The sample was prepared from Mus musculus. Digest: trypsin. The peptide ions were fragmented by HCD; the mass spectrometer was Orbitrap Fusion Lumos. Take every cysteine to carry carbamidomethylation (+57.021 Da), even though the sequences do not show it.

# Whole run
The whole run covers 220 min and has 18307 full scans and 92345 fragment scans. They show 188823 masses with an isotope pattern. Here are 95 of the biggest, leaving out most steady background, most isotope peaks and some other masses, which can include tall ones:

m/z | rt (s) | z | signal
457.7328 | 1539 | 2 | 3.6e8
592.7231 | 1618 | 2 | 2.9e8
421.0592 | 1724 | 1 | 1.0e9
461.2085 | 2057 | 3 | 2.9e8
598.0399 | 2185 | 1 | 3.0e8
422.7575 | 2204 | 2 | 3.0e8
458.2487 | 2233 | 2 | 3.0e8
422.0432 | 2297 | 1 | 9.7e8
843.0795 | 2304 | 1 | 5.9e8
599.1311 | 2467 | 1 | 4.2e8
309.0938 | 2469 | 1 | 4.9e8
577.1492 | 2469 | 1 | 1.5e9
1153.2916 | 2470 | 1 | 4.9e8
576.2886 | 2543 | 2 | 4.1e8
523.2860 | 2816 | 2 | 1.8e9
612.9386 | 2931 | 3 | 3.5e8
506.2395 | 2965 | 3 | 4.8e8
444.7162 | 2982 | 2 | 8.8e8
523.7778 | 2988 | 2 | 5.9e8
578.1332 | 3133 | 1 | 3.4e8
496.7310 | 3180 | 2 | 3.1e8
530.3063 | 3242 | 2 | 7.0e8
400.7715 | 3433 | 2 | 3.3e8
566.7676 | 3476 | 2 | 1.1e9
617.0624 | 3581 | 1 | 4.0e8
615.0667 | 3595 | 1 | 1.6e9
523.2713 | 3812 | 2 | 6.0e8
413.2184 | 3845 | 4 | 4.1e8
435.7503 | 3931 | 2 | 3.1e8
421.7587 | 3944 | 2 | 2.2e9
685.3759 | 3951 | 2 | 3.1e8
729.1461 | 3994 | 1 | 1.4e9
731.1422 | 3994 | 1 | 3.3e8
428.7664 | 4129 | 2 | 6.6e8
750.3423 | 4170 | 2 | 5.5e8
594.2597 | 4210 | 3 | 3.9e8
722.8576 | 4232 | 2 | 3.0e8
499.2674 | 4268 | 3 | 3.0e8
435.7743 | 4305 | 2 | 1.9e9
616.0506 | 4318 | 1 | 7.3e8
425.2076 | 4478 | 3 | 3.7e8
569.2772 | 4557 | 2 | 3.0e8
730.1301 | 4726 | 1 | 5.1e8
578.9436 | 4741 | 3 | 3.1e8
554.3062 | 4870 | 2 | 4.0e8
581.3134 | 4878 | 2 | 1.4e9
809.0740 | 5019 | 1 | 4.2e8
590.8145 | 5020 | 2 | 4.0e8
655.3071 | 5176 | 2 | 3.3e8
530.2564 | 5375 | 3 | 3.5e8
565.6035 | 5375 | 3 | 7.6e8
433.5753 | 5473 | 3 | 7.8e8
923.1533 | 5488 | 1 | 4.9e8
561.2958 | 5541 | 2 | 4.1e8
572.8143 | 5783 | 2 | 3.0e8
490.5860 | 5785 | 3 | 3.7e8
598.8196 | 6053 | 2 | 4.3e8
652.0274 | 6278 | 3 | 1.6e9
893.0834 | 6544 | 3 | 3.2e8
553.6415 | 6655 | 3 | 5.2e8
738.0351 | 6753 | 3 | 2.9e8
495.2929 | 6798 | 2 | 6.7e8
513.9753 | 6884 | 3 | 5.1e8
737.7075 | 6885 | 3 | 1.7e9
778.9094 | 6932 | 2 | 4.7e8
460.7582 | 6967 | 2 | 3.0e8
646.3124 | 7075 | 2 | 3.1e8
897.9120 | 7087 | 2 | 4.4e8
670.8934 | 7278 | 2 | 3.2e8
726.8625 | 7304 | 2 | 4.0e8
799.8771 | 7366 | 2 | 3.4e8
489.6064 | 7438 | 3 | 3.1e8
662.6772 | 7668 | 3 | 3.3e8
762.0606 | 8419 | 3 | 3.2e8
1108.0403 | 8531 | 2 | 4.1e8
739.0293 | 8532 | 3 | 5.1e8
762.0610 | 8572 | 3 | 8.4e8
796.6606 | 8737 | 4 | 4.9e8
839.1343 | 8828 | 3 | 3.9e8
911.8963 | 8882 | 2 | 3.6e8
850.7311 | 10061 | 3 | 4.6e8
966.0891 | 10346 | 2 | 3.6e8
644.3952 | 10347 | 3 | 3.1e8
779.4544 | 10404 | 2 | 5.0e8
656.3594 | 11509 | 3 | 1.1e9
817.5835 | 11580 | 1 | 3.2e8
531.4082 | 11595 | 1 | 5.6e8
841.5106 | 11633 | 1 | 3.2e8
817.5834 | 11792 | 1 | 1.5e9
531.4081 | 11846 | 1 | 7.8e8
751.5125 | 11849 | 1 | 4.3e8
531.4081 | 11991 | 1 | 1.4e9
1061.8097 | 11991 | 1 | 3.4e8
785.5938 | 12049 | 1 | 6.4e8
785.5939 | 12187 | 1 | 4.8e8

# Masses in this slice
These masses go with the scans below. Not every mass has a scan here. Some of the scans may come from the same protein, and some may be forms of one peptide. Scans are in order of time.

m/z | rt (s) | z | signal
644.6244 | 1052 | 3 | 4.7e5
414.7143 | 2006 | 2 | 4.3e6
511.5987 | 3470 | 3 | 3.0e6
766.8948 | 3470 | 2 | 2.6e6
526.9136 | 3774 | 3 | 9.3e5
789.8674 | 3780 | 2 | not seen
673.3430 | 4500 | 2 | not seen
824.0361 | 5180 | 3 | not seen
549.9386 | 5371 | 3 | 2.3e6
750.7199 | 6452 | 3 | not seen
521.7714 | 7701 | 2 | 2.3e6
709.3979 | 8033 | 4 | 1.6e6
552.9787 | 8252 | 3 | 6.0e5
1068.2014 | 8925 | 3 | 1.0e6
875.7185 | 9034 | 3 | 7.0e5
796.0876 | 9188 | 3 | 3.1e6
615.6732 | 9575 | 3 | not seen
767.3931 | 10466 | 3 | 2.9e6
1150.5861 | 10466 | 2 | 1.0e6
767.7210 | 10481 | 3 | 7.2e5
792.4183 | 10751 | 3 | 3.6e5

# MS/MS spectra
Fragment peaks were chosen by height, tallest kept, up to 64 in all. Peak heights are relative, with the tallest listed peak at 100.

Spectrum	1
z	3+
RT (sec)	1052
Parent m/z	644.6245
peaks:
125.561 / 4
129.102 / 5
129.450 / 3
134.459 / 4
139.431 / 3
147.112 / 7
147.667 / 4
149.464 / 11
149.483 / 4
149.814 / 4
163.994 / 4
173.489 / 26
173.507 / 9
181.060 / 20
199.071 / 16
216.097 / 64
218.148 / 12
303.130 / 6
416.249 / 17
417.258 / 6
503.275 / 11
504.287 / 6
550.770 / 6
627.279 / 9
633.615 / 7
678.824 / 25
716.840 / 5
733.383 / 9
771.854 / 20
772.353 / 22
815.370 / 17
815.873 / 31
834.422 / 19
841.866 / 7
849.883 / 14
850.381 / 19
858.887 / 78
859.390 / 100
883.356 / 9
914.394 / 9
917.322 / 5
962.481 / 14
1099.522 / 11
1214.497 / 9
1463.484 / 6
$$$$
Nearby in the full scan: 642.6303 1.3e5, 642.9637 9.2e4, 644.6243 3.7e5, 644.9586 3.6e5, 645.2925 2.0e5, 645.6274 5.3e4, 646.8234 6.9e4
Ranking:
* SQSSGEGEAHQTTESPTAK: 99%
From: Inactive tyrosine-protein kinase PEAK1 (Peak1, Q69Z38)
Marked peaks: y1 at 147.11, y2 at 218.15, y4 at 416.25, y5 at 503.28, y7 at 733.38, y8 at 834.42, y9 at 962.48, y10 at 1099.52, y13^2 at 678.82, y15^2 at 771.85, y16^2 at 815.37, y17^2 at 858.89, b2 at 216.10, b3 at 303.13, y1-18 at 129.10, y17-18^2 at 849.88, y17-17^2 at 850.38, y18-17^2 at 914.39, b2-17 at 199.07, y15^2 isotope at 772.35, y16^2 isotope at 815.87, y17^2 isotope at 859.39

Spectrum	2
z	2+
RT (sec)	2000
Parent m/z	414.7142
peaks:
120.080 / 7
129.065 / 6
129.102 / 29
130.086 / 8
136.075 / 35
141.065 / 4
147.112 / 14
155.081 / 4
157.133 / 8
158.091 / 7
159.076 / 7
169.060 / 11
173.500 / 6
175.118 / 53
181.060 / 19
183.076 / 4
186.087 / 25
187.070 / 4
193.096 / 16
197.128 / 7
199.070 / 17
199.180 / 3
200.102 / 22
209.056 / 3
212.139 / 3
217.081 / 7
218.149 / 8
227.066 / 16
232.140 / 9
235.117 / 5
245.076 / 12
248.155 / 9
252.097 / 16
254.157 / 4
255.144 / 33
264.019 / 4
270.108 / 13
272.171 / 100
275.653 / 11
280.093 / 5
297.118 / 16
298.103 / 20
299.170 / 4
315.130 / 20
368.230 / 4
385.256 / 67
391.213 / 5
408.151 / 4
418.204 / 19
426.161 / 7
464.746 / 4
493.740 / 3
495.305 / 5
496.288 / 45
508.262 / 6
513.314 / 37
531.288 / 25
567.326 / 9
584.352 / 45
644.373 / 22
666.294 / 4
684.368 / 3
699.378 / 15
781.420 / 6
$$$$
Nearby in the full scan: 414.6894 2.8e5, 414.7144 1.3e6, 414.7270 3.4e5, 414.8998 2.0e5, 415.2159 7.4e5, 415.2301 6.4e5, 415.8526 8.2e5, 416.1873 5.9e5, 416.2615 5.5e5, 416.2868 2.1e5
Ranking:
* EDAQLPR: 99%
From: Stromal membrane-associated protein 2 (Smap2, Q7TN29)
Marked peaks: y1 at 175.12, y2 at 272.17, y3 at 385.26, y4 at 513.31, y5 at 584.35, y6 at 699.38, b2 at 245.08, y1-17 at 158.09, y2-17 at 255.14, y3-17 at 368.23, y4-18 at 495.31, y4-17 at 496.29, y5-17 at 567.33, b2-18 at 227.07, b3-18 at 298.10, b4-18 at 426.16, a2 at 217.08, int(DA-28) at 159.08, int(DA) at 187.07, int(AQ) at 200.10, int(DAQ) at 315.13

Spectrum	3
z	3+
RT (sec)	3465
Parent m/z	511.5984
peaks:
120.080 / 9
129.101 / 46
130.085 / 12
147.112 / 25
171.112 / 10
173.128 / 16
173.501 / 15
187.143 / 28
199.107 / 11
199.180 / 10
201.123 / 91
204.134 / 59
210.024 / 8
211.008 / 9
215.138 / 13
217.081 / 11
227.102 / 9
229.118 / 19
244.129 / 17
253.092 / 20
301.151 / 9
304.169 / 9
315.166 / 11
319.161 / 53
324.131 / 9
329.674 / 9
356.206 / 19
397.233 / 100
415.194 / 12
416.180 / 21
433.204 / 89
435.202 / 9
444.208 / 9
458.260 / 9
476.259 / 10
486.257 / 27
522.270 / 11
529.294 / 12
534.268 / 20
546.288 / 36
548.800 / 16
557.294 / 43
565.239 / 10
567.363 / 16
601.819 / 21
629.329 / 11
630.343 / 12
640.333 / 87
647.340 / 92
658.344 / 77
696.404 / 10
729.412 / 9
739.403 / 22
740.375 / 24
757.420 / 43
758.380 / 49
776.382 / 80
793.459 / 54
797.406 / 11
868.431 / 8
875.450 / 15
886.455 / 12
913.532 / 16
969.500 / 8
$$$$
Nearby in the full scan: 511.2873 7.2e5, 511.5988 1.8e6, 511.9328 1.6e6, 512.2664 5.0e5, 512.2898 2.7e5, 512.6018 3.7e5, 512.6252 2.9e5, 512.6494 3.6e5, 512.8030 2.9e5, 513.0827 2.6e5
Ranking:
* KDEIATVETINN(deam)GK: 98%
From: 4-trimethylaminobutyraldehyde dehydrogenase (Aldh9a1, Q9JLJ2)
Marked peaks: y1 at 147.11, y2 at 204.13, y3 at 319.16, y4 at 433.20, y5 at 546.29, y6 at 647.34, y7 at 776.38, y8 at 875.45, b2 at 244.13, b4 at 486.26, b5 at 557.29, b6 at 658.34, b6^2 at 329.67, b7 at 757.42, b8 at 886.46, y1-18 at 129.10, y1-17 at 130.09, y3-18 at 301.15, y4-18 at 415.19, y4-17 at 416.18, y6-18 at 629.33, y6-18^2 at 315.17, y7-18 at 758.38, b2-17 at 227.10, b6-18 at 640.33, b7-18 at 739.40, b7-17 at 740.38, b8-18 at 868.43, b9-18 at 969.50, a4 at 458.26, a6 at 630.34, a7 at 729.41, int(TV-28) at 173.13, int(TI-28) at 187.14, int(TV) at 201.12, int(TI) at 215.14, int(VE) at 229.12, int(TINN(deam)) at 444.21

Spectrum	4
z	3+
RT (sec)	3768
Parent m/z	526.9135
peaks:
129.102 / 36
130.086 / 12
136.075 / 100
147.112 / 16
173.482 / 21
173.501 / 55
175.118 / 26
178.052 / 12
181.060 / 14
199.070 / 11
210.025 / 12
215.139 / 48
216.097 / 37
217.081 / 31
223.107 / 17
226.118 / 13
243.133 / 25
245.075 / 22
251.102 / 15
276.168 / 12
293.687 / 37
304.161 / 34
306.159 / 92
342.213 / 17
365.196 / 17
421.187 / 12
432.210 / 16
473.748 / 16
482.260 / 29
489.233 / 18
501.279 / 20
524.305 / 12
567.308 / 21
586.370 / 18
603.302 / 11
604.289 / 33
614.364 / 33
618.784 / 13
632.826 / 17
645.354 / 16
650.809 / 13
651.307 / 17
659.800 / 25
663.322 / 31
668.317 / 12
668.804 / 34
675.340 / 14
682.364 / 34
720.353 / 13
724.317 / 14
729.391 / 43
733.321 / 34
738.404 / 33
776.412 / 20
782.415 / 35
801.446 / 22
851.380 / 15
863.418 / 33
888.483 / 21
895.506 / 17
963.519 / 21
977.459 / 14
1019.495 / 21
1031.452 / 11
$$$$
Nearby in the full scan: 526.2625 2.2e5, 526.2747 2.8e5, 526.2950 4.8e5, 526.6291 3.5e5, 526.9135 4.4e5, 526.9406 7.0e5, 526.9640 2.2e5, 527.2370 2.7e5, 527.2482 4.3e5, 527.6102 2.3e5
Ranking:
* IEEGMDQINKDMR: 99%
From: Synaptosomal-associated protein 23 (Snap23, O09044)
Marked peaks: y1 at 175.12, y2 at 306.16, y3 at 421.19, y5 at 663.32, y6 at 776.41, y8 at 1019.50, y10^2 at 604.29, y11^2 at 668.80, y12^2 at 733.32, b2 at 243.13, y11-18^2 at 659.80, y12-18^2 at 724.32, a2 at 215.14

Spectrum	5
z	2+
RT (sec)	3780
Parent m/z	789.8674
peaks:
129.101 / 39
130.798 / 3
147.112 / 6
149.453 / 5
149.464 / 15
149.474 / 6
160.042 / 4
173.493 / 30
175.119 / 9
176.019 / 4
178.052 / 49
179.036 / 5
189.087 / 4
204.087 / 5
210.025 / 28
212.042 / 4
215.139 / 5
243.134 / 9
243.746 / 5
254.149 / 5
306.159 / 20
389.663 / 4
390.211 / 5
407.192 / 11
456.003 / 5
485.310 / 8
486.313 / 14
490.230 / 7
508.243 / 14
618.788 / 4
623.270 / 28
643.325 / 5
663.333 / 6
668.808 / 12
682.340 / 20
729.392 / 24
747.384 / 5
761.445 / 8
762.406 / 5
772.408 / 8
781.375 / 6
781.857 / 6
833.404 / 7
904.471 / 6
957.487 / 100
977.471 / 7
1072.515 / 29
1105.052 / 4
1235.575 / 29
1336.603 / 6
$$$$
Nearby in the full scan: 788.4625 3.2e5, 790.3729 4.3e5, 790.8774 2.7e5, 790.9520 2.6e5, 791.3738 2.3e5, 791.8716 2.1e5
Same neutral mass as scan 4, in a different charge state and at about the same time. Recurring here: that scan's b2, y1, y2, y5 and y11^2.
Ranking:
* IEEGMDQINKDMR: 90%
From: Synaptosomal-associated protein 23 (Snap23, O09044)
Marked peaks: y1 at 175.12, y2 at 306.16, y5 at 663.33, y7 at 904.47, y11 at 1336.60, y11^2 at 668.81, b2 at 243.13, a2 at 215.14
Probably mixed in: SEKYDPMPLESQR (2+, m/z 790.37): y3 at 390.21, b4 at 508.24, b5 at 623.27, y6 at 729.39, y8 at 957.49, y9 at 1072.52, y10 at 1235.58

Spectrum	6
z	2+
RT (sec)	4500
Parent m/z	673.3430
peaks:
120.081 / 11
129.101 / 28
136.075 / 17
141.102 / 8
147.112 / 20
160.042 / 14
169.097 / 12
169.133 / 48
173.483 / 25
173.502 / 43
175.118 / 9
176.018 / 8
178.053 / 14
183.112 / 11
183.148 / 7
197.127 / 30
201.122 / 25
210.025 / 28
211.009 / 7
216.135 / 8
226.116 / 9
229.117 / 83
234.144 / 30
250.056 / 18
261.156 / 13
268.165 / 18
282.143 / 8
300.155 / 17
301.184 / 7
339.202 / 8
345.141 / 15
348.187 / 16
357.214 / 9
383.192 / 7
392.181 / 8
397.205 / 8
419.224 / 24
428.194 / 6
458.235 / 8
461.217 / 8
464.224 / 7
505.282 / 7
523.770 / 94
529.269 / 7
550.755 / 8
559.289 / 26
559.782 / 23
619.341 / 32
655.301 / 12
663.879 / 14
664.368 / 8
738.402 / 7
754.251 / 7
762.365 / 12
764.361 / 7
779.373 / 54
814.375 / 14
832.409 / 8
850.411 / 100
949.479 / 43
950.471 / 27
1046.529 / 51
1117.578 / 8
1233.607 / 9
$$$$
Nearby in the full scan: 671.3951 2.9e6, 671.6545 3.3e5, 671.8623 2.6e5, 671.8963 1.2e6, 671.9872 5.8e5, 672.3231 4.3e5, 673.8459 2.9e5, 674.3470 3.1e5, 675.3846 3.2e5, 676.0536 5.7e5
Ranking:
* LDAPVACSIANSK: 99%
From: Stromal membrane-associated protein 2 (Smap2, Q7TN29)
Marked peaks: y1 at 147.11, y2 at 234.14, y3 at 348.19, y4 at 419.22, y6 at 619.34, y7 at 779.37, y8 at 850.41, y9 at 949.48, y10 at 1046.53, y10^2 at 523.77, y11 at 1117.58, y11^2 at 559.29, b2 at 229.12, b3 at 300.16, b4 at 397.21, b8 at 814.38, y1-18 at 129.10, y2-18 at 216.14, y8-18 at 832.41, b3-18 at 282.14, a2 at 201.12, int(AP-28) at 141.10, int(AP) at 169.10, int(PV-28) at 169.13, int(PV) at 197.13, int(APV) at 268.17, int(APVA) at 339.20, int(DAPV) at 383.19, int(PVAC) at 428.19

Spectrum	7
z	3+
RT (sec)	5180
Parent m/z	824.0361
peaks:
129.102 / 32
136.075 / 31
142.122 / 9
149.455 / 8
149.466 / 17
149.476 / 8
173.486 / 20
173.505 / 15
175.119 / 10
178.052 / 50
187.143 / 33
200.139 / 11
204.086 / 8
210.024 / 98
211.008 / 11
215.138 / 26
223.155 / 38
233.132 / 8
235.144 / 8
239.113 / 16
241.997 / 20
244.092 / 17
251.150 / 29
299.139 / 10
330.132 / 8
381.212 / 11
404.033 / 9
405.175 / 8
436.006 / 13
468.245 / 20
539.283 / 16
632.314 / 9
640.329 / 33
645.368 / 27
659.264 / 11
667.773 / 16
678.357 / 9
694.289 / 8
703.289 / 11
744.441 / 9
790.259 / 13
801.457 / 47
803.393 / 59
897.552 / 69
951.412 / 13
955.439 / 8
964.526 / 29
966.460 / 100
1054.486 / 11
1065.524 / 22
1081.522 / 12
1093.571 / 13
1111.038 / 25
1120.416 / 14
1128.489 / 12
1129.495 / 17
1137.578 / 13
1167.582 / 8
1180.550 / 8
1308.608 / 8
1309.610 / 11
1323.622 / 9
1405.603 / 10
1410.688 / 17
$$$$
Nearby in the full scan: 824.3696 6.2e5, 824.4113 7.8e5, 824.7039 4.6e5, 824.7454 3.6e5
Ranking:
* LTSDKPCCEAGDAVYYTASYAK: 90%
From: Inactive tyrosine-protein kinase PEAK1 (Peak1, Q69Z38)
Marked peaks: y3 at 381.21, y4 at 468.25, y5 at 539.28, y6 at 640.33, y7 at 803.39, y8 at 966.46, y9 at 1065.52, y12 at 1308.61, y20^2 at 1128.49, b2 at 215.14, b12^2 at 667.77, b13^2 at 703.29, y1-18 at 129.10, y2-18 at 200.14, b12-17^2 at 659.26, b13-18^2 at 694.29, a2 at 187.14, int(AGD) at 244.09, Imm-Y at 136.08, y12 isotope at 1309.61

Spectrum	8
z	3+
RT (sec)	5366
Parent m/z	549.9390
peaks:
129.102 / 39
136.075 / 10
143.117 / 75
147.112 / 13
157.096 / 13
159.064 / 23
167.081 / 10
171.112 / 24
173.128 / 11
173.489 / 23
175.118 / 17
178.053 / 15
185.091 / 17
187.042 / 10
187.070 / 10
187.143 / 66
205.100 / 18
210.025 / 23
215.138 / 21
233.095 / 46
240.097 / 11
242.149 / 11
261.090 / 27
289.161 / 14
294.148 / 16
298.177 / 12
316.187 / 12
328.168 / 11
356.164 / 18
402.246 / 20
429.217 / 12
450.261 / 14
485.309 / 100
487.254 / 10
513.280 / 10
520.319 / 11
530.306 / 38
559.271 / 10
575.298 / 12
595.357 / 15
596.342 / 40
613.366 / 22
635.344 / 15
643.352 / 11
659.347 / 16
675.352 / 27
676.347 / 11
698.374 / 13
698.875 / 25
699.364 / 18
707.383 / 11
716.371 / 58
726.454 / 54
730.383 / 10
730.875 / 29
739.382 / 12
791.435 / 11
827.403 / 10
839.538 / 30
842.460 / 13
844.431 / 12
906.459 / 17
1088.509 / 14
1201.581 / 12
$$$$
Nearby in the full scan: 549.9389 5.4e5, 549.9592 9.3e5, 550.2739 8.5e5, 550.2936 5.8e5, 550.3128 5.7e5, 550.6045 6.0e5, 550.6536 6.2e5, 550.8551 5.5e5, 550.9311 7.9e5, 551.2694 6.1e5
Ranking:
* TITMLDEQGEQLNR: 99%
From: Synaptosomal-associated protein 23 (Snap23, O09044)
Marked peaks: y1 at 175.12, y2 at 289.16, y3 at 402.25, y4 at 530.31, y5 at 659.35, y6 at 716.37, y7 at 844.43, y9 at 1088.51, y10 at 1201.58, b2 at 215.14, b3 at 316.19, y4-17 at 513.28, y7-17 at 827.40, b3-18 at 298.18, b4-18 at 429.22, a2 at 187.14

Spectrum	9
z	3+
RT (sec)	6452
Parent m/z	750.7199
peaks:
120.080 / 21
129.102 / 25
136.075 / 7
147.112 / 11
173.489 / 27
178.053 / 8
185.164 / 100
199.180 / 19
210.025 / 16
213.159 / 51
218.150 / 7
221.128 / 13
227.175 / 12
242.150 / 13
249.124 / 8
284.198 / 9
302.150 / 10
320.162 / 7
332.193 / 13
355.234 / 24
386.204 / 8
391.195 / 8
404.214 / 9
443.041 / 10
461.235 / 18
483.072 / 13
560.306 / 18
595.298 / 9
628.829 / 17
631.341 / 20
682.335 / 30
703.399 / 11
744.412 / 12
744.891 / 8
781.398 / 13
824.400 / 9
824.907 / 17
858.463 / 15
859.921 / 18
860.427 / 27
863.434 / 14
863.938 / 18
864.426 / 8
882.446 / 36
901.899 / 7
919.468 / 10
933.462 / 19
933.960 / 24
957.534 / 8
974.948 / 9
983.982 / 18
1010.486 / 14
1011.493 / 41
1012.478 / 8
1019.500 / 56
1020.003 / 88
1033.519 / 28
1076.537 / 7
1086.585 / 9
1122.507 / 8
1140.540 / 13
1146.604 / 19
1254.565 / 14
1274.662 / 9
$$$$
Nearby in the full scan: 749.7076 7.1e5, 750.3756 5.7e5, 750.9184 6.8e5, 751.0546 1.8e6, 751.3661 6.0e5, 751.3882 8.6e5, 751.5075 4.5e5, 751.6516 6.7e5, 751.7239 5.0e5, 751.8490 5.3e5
Ranking:
* VIATFACSGEKEVNLAVENAK: 99%
From: 4-trimethylaminobutyraldehyde dehydrogenase (Aldh9a1, Q9JLJ2)
Marked peaks: y1 at 147.11, y2 at 218.15, y3 at 332.19, y4 at 461.24, y5 at 560.31, y6 at 631.34, y7 at 744.41, y8 at 858.46, y9 at 957.53, y10 at 1086.59, y15^2 at 824.40, y16^2 at 859.92, y17^2 at 933.46, y18^2 at 983.98, y19^2 at 1019.50, b2 at 213.16, b3 at 284.20, y1-18 at 129.10, y19-18^2 at 1010.49, a2 at 185.16, int(ATF-18) at 302.15, int(ATF) at 320.16, int(ATFA) at 391.20, Imm-F at 120.08, y15^2 isotope at 824.91, y16^2 isotope at 860.43, y17^2 isotope at 933.96, y19^2 isotope at 1020.00

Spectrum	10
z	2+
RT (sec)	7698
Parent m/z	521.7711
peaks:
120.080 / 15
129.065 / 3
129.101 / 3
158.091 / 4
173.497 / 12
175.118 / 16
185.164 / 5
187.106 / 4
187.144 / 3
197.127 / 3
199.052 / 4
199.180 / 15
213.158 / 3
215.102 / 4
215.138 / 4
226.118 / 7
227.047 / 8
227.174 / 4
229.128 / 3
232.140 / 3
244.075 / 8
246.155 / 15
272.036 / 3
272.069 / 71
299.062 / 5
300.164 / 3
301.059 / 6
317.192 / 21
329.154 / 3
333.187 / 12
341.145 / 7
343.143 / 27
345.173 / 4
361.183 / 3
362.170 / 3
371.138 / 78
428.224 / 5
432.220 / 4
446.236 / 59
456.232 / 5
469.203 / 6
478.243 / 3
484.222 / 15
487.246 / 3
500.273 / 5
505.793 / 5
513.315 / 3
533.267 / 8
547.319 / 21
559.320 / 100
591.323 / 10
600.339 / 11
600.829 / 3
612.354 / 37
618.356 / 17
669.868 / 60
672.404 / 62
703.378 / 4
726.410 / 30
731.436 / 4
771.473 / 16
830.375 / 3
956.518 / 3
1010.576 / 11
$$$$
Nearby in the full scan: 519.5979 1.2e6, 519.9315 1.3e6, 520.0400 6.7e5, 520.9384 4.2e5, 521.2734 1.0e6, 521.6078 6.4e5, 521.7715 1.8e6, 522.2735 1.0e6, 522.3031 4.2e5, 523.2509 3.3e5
Ranking:
* CQ(-nh3)VLLEAAR: 90%
From: 4-trimethylaminobutyraldehyde dehydrogenase (Aldh9a1, Q9JLJ2)
Marked peaks: y1 at 175.12, y2 at 246.16, y3 at 317.19, y4 at 446.24, y5 at 559.32, y6 at 672.40, y7 at 771.47, b2 at 272.07, b3 at 371.14, b4 at 484.22, y1-17 at 158.09, y2-17 at 229.13, y3-17 at 300.16, y4-18 at 428.22, a2 at 244.08, a3 at 343.14, int(VL-28) at 185.16, int(LL-28) at 199.18, int(VL) at 213.16, int(LL) at 227.17

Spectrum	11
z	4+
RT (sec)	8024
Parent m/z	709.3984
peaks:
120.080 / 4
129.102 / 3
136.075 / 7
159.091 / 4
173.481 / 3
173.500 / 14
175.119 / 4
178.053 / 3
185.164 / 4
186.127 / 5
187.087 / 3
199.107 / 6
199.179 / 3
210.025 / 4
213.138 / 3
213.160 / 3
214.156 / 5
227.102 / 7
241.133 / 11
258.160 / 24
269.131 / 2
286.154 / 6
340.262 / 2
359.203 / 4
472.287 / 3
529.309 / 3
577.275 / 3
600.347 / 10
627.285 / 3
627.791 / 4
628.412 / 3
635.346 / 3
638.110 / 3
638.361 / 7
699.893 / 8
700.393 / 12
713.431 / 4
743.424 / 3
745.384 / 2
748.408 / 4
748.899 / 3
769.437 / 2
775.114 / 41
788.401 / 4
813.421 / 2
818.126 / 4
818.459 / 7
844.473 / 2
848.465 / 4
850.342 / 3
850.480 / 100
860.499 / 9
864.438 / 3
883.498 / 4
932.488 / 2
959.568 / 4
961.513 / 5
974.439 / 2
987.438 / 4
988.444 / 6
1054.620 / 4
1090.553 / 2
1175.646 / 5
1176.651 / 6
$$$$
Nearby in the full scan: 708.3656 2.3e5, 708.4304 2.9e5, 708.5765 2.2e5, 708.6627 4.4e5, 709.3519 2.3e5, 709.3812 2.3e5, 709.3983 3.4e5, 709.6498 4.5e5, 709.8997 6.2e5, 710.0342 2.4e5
Ranking:
* WVPEPTGPLRPPRPAEPITDVAVIAR: 90%
From: DENN domain-containing protein 4B (Dennd4b, Q3U1Y4)
Marked peaks: y1 at 175.12, y6 at 628.41, y10 at 1054.62, y22^3 at 775.11, y23^3 at 818.13, y24^3 at 850.48, y24^4 at 638.11, y25^3 at 883.50, b2 at 286.15, a2 at 258.16, int(VI-28) at 185.16, int(PT) at 199.11, int(VI) at 213.16, int(PE) at 227.10, Imm-W at 159.09, y24^4 isotope at 638.36, y23^3 isotope at 818.46

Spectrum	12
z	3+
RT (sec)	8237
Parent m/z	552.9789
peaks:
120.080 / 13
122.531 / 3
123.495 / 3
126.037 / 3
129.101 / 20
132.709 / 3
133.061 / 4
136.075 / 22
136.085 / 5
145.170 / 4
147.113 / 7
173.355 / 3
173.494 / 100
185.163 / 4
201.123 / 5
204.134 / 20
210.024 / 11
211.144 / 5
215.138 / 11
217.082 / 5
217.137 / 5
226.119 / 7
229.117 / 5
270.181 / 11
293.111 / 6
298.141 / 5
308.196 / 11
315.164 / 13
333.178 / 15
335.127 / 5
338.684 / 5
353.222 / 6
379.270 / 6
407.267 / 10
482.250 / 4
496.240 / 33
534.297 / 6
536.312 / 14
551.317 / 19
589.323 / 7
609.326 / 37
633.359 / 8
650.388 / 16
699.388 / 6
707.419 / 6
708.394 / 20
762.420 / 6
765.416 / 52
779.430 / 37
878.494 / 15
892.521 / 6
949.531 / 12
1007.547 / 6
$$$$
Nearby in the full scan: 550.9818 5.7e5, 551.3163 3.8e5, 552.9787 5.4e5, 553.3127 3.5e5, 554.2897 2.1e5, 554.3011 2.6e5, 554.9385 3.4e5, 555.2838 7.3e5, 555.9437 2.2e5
Ranking:
* DKPPLVELGVLYEGK: 99%
From: DENN domain-containing protein 4B (Dennd4b, Q3U1Y4)
Marked peaks: y1 at 147.11, y2 at 204.13, y3 at 333.18, y4 at 496.24, y5 at 609.33, y6 at 708.39, y7 at 765.42, y8 at 878.49, y9 at 1007.55, b5 at 551.32, b6 at 650.39, b7 at 779.43, b8 at 892.52, b9 at 949.53, y1-18 at 129.10, y3-18 at 315.16, b2-18 at 226.12, b5-17 at 534.30, b6-17 at 633.36, int(VE-28) at 201.12, int(PL) at 211.14, int(VE) at 229.12, int(LGV) at 270.18, int(YE) at 293.11, int(PPL) at 308.20, int(PPLV) at 407.27, int(PPLVE) at 536.31, Imm-Y at 136.08

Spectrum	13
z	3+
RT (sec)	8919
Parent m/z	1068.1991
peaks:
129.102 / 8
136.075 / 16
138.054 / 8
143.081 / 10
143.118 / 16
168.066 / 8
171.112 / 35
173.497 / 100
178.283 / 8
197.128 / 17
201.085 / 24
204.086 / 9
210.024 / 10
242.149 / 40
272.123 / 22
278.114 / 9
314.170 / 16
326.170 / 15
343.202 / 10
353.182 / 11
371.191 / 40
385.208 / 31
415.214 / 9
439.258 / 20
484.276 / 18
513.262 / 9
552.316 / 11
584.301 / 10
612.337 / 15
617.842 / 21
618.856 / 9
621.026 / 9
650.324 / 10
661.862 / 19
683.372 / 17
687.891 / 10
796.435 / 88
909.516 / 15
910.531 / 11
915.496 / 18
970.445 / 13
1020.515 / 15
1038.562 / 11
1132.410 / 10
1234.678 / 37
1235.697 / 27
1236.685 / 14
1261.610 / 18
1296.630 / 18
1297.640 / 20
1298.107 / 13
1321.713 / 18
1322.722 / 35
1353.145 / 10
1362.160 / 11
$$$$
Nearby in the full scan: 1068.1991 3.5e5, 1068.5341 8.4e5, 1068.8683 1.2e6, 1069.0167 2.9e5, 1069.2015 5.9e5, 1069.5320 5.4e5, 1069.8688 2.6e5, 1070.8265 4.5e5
Ranking:
* VAAELQAGTCYINNYNVSPVELPFGGYKK: 90%
From: 4-trimethylaminobutyraldehyde dehydrogenase (Aldh9a1, Q9JLJ2)
Marked peaks: y5 at 552.32, y7 at 796.44, y8 at 909.52, y9 at 1038.56, y11 at 1234.68, y11^2 at 617.84, y12 at 1321.71, b2 at 171.11, b3 at 242.15, b4 at 371.19, b5 at 484.28, b6 at 612.34, b7 at 683.37, y1-18 at 129.10, b4-18 at 353.18, a2 at 143.12, int(AAE) at 272.12, int(GGY) at 278.11, int(AEL) at 314.17, int(PVE) at 326.17, int(AAEL) at 385.21, int(PVEL) at 439.26, int(PFGGYK) at 650.32, Imm-Y at 136.08

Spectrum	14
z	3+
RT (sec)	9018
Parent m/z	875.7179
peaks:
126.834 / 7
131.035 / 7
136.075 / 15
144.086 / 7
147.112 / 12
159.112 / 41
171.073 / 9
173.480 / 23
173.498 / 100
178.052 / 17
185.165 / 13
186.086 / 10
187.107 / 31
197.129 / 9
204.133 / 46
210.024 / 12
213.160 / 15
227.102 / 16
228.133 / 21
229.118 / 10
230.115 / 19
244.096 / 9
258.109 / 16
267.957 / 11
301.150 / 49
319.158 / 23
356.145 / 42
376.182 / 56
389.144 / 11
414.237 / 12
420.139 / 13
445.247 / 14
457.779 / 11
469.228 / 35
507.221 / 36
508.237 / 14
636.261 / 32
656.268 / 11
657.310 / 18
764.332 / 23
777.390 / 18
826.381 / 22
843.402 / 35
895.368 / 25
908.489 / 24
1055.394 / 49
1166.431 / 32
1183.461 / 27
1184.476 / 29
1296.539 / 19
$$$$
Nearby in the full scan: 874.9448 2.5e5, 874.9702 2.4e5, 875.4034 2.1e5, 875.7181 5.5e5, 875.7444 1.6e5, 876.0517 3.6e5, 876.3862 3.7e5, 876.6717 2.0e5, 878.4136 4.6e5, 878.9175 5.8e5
Ranking:
* SVNLDQWTQEQIQCMQEMGN(deam)GK: 99%
From: Stromal membrane-associated protein 2 (Smap2, Q7TN29)
Marked peaks: y1 at 147.11, y2 at 204.13, y3 at 319.16, y4 at 376.18, y5 at 507.22, y6 at 636.26, y7 at 764.33, y8 at 895.37, y9 at 1055.39, y10 at 1183.46, y11 at 1296.54, b2 at 187.11, b3 at 301.15, b4 at 414.24, b6 at 657.31, b7 at 843.40, y10-17 at 1166.43, b7-17 at 826.38, a2 at 159.11, int(NL) at 228.13, int(LD) at 229.12, int(TQ) at 230.12, int(QE) at 258.11, int(QCM) at 420.14

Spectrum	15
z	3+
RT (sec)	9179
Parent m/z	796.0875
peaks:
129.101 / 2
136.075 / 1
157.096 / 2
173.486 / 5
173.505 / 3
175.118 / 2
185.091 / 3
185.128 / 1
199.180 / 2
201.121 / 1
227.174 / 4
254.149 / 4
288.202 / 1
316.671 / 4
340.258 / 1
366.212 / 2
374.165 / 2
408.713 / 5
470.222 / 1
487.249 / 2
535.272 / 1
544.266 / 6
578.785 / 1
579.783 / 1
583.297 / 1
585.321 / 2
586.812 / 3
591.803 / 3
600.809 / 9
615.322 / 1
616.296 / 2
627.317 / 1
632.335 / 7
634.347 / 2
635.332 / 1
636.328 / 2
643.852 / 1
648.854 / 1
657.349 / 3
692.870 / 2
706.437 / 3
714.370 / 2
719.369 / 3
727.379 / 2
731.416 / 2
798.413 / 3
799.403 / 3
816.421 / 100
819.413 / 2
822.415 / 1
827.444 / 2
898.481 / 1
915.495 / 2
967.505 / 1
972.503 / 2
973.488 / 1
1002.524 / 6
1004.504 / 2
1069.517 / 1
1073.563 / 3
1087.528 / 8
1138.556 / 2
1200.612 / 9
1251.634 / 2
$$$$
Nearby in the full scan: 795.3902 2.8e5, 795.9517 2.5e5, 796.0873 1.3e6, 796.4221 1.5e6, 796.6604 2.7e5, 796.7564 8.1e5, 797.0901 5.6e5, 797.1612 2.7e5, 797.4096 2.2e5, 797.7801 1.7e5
Ranking:
* TSNALEKDLDLLASVPSPSSVSR: 99%
From: Stromal membrane-associated protein 2 (Smap2, Q7TN29)
Marked peaks: y1 at 175.12, y6 at 632.34, y6^2 at 316.67, y7 at 719.37, y8 at 816.42, y8^2 at 408.71, y9 at 915.50, y10 at 1002.52, y11 at 1073.56, b4 at 374.17, b5 at 487.25, b6 at 616.30, b9 at 972.50, b10 at 1087.53, b10^2 at 544.27, b11 at 1200.61, b11^2 at 600.81, b12^2 at 657.35, b13^2 at 692.87, y8-18 at 798.41, y8-17 at 799.40, y12-17^2 at 585.32, b5-17 at 470.22, b10-18 at 1069.52, b11-18^2 at 591.80, b14-18^2 at 727.38, b20-18^2 at 1004.50, int(PS-28) at 157.10, int(PS) at 185.09, int(AL) at 185.13, int(LL-28) at 199.18, int(LL) at 227.17

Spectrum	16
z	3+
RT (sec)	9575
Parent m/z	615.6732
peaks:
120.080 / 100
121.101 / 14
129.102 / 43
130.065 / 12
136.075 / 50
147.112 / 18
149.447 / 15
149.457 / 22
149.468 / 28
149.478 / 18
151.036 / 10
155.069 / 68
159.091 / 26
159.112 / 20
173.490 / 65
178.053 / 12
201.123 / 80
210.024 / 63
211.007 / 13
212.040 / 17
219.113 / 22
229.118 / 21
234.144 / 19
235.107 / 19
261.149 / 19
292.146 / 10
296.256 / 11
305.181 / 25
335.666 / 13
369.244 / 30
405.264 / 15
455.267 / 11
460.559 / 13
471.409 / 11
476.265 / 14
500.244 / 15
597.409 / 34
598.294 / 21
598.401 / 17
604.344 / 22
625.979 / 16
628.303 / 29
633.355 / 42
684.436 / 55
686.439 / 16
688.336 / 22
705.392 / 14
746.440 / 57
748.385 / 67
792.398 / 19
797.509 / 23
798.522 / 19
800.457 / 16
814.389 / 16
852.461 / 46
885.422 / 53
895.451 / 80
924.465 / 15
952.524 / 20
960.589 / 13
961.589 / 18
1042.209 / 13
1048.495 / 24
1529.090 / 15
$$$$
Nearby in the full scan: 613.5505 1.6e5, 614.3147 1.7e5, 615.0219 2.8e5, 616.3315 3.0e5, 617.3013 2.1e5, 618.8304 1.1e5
Ranking:
* RVEN(deam)GAWAYLSPLVLR: 80%
From: DENN domain-containing protein 4B (Dennd4b, Q3U1Y4), if the peptide is right
Marked peaks: y5 at 597.41, y6 at 684.44, y7 at 797.51, y8 at 960.59, b4 at 500.24, b6 at 628.30, b7 at 814.39, b8 at 885.42, b9 at 1048.50, b2-17^2 at 120.08, Imm-Y at 136.08, Imm-W at 159.09

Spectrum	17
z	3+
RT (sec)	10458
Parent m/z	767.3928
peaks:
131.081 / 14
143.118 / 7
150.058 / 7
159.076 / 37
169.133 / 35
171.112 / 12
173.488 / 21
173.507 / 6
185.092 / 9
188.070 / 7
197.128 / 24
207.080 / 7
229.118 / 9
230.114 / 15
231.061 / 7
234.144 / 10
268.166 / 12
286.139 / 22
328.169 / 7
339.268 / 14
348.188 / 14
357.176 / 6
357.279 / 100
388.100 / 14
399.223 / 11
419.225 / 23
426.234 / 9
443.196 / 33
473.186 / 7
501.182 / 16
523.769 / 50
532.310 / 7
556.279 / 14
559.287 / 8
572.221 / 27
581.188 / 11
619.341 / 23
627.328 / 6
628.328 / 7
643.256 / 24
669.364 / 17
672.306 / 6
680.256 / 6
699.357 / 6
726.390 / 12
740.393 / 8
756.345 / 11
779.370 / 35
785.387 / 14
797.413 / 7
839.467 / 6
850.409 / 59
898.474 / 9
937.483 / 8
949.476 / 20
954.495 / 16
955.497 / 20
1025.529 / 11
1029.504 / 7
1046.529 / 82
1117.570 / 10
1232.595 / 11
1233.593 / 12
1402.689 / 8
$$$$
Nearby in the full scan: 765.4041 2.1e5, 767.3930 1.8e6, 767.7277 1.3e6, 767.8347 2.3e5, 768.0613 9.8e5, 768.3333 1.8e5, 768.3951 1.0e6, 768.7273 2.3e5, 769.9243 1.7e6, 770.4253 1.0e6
Compared with scan 6, this peptide measures about 954.49 Da heavier. Shared peaks include scan 6's y6, y7, y8, y9, y10, y10^2, y11 and y11^2.
Ranking:
* SAAPVMDLLGLDAPVACSIANSK: 99%
From: Stromal membrane-associated protein 2 (Smap2, Q7TN29)
Marked peaks: y2 at 234.14, y3 at 348.19, y4 at 419.23, y5 at 532.31, y6 at 619.34, y7 at 779.37, y8 at 850.41, y9 at 949.48, y10 at 1046.53, y10^2 at 523.77, y11 at 1117.57, y11^2 at 559.29, y12 at 1232.60, y14 at 1402.69, b2 at 159.08, b3 at 230.11, b5 at 426.23, b7 at 672.31, b8 at 785.39, b9 at 898.47, b10 at 955.50, y10-17 at 1029.50, b10-18 at 937.48, a2 at 131.08, int(LG-28) at 143.12, int(PV-28) at 169.13, int(LG) at 171.11, int(PV) at 197.13, int(DL) at 229.12, int(APV) at 268.17, int(GLD) at 286.14, int(PVM) at 328.17, int(GLDA) at 357.18, int(DLLG) at 399.22, int(PVMD) at 443.20, int(PVMDL) at 556.28, int(PVMDLL) at 669.36, y12 isotope at 1233.59

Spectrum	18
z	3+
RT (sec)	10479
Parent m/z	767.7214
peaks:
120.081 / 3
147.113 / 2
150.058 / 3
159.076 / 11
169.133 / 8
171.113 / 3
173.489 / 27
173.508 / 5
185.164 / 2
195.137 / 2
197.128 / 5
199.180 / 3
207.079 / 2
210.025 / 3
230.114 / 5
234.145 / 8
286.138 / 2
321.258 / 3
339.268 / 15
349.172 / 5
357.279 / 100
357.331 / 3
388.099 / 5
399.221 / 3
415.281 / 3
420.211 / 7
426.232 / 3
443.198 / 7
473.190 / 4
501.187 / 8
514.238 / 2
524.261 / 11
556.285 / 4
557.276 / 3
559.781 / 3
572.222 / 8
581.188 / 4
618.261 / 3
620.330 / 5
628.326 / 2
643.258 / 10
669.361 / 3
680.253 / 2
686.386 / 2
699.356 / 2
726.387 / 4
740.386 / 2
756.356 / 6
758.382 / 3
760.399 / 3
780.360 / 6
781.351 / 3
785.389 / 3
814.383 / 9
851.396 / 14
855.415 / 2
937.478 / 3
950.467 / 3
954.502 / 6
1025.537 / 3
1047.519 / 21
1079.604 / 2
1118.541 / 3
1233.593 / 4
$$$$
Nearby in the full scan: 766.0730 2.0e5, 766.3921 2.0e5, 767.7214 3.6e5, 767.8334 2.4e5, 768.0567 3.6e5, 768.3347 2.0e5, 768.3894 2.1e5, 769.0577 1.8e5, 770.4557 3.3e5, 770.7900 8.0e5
Compared with scan 17, this peptide measures about 0.99 Da heavier. Shared peaks include scan 17's b2, b3, b5, b8 and y2. Moved by the same mass: that scan's y3 to 349.17, y4 to 420.21, y6 to 620.33, y7 to 780.36, y8 to 851.40.
Ranking:
* SAAPVMDLLGLDAPVACSIAN(deam)SK: 99%
From: Stromal membrane-associated protein 2 (Smap2, Q7TN29)
Marked peaks: y1 at 147.11, y2 at 234.15, y3 at 349.17, y4 at 420.21, y6 at 620.33, y7 at 780.36, y8 at 851.40, y9 at 950.47, y10 at 1047.52, y10^2 at 524.26, y11 at 1118.54, y11^2 at 559.78, y12 at 1233.59, b2 at 159.08, b3 at 230.11, b5 at 426.23, b6 at 557.28, b8 at 785.39, b10-18 at 937.48, int(GLD) at 286.14, int(PVMD) at 443.20, int(PVMDL) at 556.29, int(PVMDLL) at 669.36

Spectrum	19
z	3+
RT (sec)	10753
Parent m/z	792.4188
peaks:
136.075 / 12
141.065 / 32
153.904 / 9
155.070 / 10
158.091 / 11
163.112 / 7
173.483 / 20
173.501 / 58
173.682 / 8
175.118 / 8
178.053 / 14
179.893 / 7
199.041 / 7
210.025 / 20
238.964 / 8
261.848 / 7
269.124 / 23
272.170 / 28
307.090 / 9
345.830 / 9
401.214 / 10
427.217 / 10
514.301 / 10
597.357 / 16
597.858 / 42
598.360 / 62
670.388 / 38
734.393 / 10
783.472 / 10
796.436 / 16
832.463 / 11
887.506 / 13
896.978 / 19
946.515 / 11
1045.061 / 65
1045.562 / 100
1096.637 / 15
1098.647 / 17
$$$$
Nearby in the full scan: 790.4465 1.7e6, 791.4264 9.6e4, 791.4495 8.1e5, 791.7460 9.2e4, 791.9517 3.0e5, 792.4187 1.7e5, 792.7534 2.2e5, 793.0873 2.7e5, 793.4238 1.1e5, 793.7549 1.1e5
Ranking:
* GTQPTVEAGVAHMIEALGVLEPR: 90%
From: DENN domain-containing protein 4B (Dennd4b, Q3U1Y4)
Marked peaks: y1 at 175.12, y2 at 272.17, y3 at 401.21, y4 at 514.30, y6 at 670.39, y7 at 783.47, y10 at 1096.64, y15^2 at 796.44, y20^2 at 1045.06, y1-17 at 158.09, b2-18 at 141.07, b3-18 at 269.12, int(PTVE) at 427.22, y20^2 isotope at 1045.56

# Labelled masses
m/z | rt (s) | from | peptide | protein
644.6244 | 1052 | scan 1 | SQSSGEGEAHQTTESPTAK | Peak1
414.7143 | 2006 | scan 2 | EDAQLPR | Smap2
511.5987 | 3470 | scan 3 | KDEIATVETINN(deam)GK | Aldh9a1
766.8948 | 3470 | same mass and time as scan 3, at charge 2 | KDEIATVETINN(deam)GK | Aldh9a1
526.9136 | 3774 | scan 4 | IEEGMDQINKDMR | Snap23
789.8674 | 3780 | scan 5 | IEEGMDQINKDMR | Snap23
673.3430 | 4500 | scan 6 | LDAPVACSIANSK | Smap2
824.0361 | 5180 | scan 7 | LTSDKPCCEAGDAVYYTASYAK | Peak1
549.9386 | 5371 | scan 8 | TITMLDEQGEQLNR | Snap23
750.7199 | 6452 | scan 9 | VIATFACSGEKEVNLAVENAK | Aldh9a1
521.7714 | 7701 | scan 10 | CQ(-nh3)VLLEAAR | Aldh9a1
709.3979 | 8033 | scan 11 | WVPEPTGPLRPPRPAEPITDVAVIAR | Dennd4b
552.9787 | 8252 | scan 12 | DKPPLVELGVLYEGK | Dennd4b
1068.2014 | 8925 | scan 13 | VAAELQAGTCYINNYNVSPVELPFGGYKK | Aldh9a1
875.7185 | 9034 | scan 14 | SVNLDQWTQEQIQCMQEMGN(deam)GK | Smap2
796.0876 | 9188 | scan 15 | TSNALEKDLDLLASVPSPSSVSR | Smap2
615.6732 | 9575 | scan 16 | RVEN(deam)GAWAYLSPLVLR (uncertain) | Dennd4b, if the peptide is right
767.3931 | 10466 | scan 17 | SAAPVMDLLGLDAPVACSIANSK | Smap2
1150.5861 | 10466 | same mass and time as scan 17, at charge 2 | SAAPVMDLLGLDAPVACSIANSK | Smap2
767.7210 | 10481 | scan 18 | SAAPVMDLLGLDAPVACSIAN(deam)SK | Smap2
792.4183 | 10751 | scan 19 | GTQPTVEAGVAHMIEALGVLEPR | Dennd4b

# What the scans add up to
- Scans 1 and 7: 2 peptides of Inactive tyrosine-protein kinase PEAK1 (Peak1, Q69Z38). These scans cover residues 822-840 and 1318-1339 of its 1735 residues.
- Scans 2, 6, 14, 15, 17 and 18: 5 peptides of Stromal membrane-associated protein 2 (Smap2, Q7TN29). These scans cover residues 67-88, 168-174 and 180-225 of its 428 residues.
- Scans 3, 9, 10 and 13: 4 peptides of 4-trimethylaminobutyraldehyde dehydrogenase (Aldh9a1, Q9JLJ2). These scans cover residues 39-59, 74-82, 88-101 and 434-462 of its 494 residues.
- Scans 4, 5 and 8: 2 peptides of Synaptosomal-associated protein 23 (Snap23, O09044). These scans cover residues 41-67 of its 210 residues.
- Scans 11, 12 and 19: 3 peptides of DENN domain-containing protein 4B (Dennd4b, Q3U1Y4). These scans cover residues 30-55, 98-112 and 967-989 of its 1499 residues. Scan 16 may belong here too.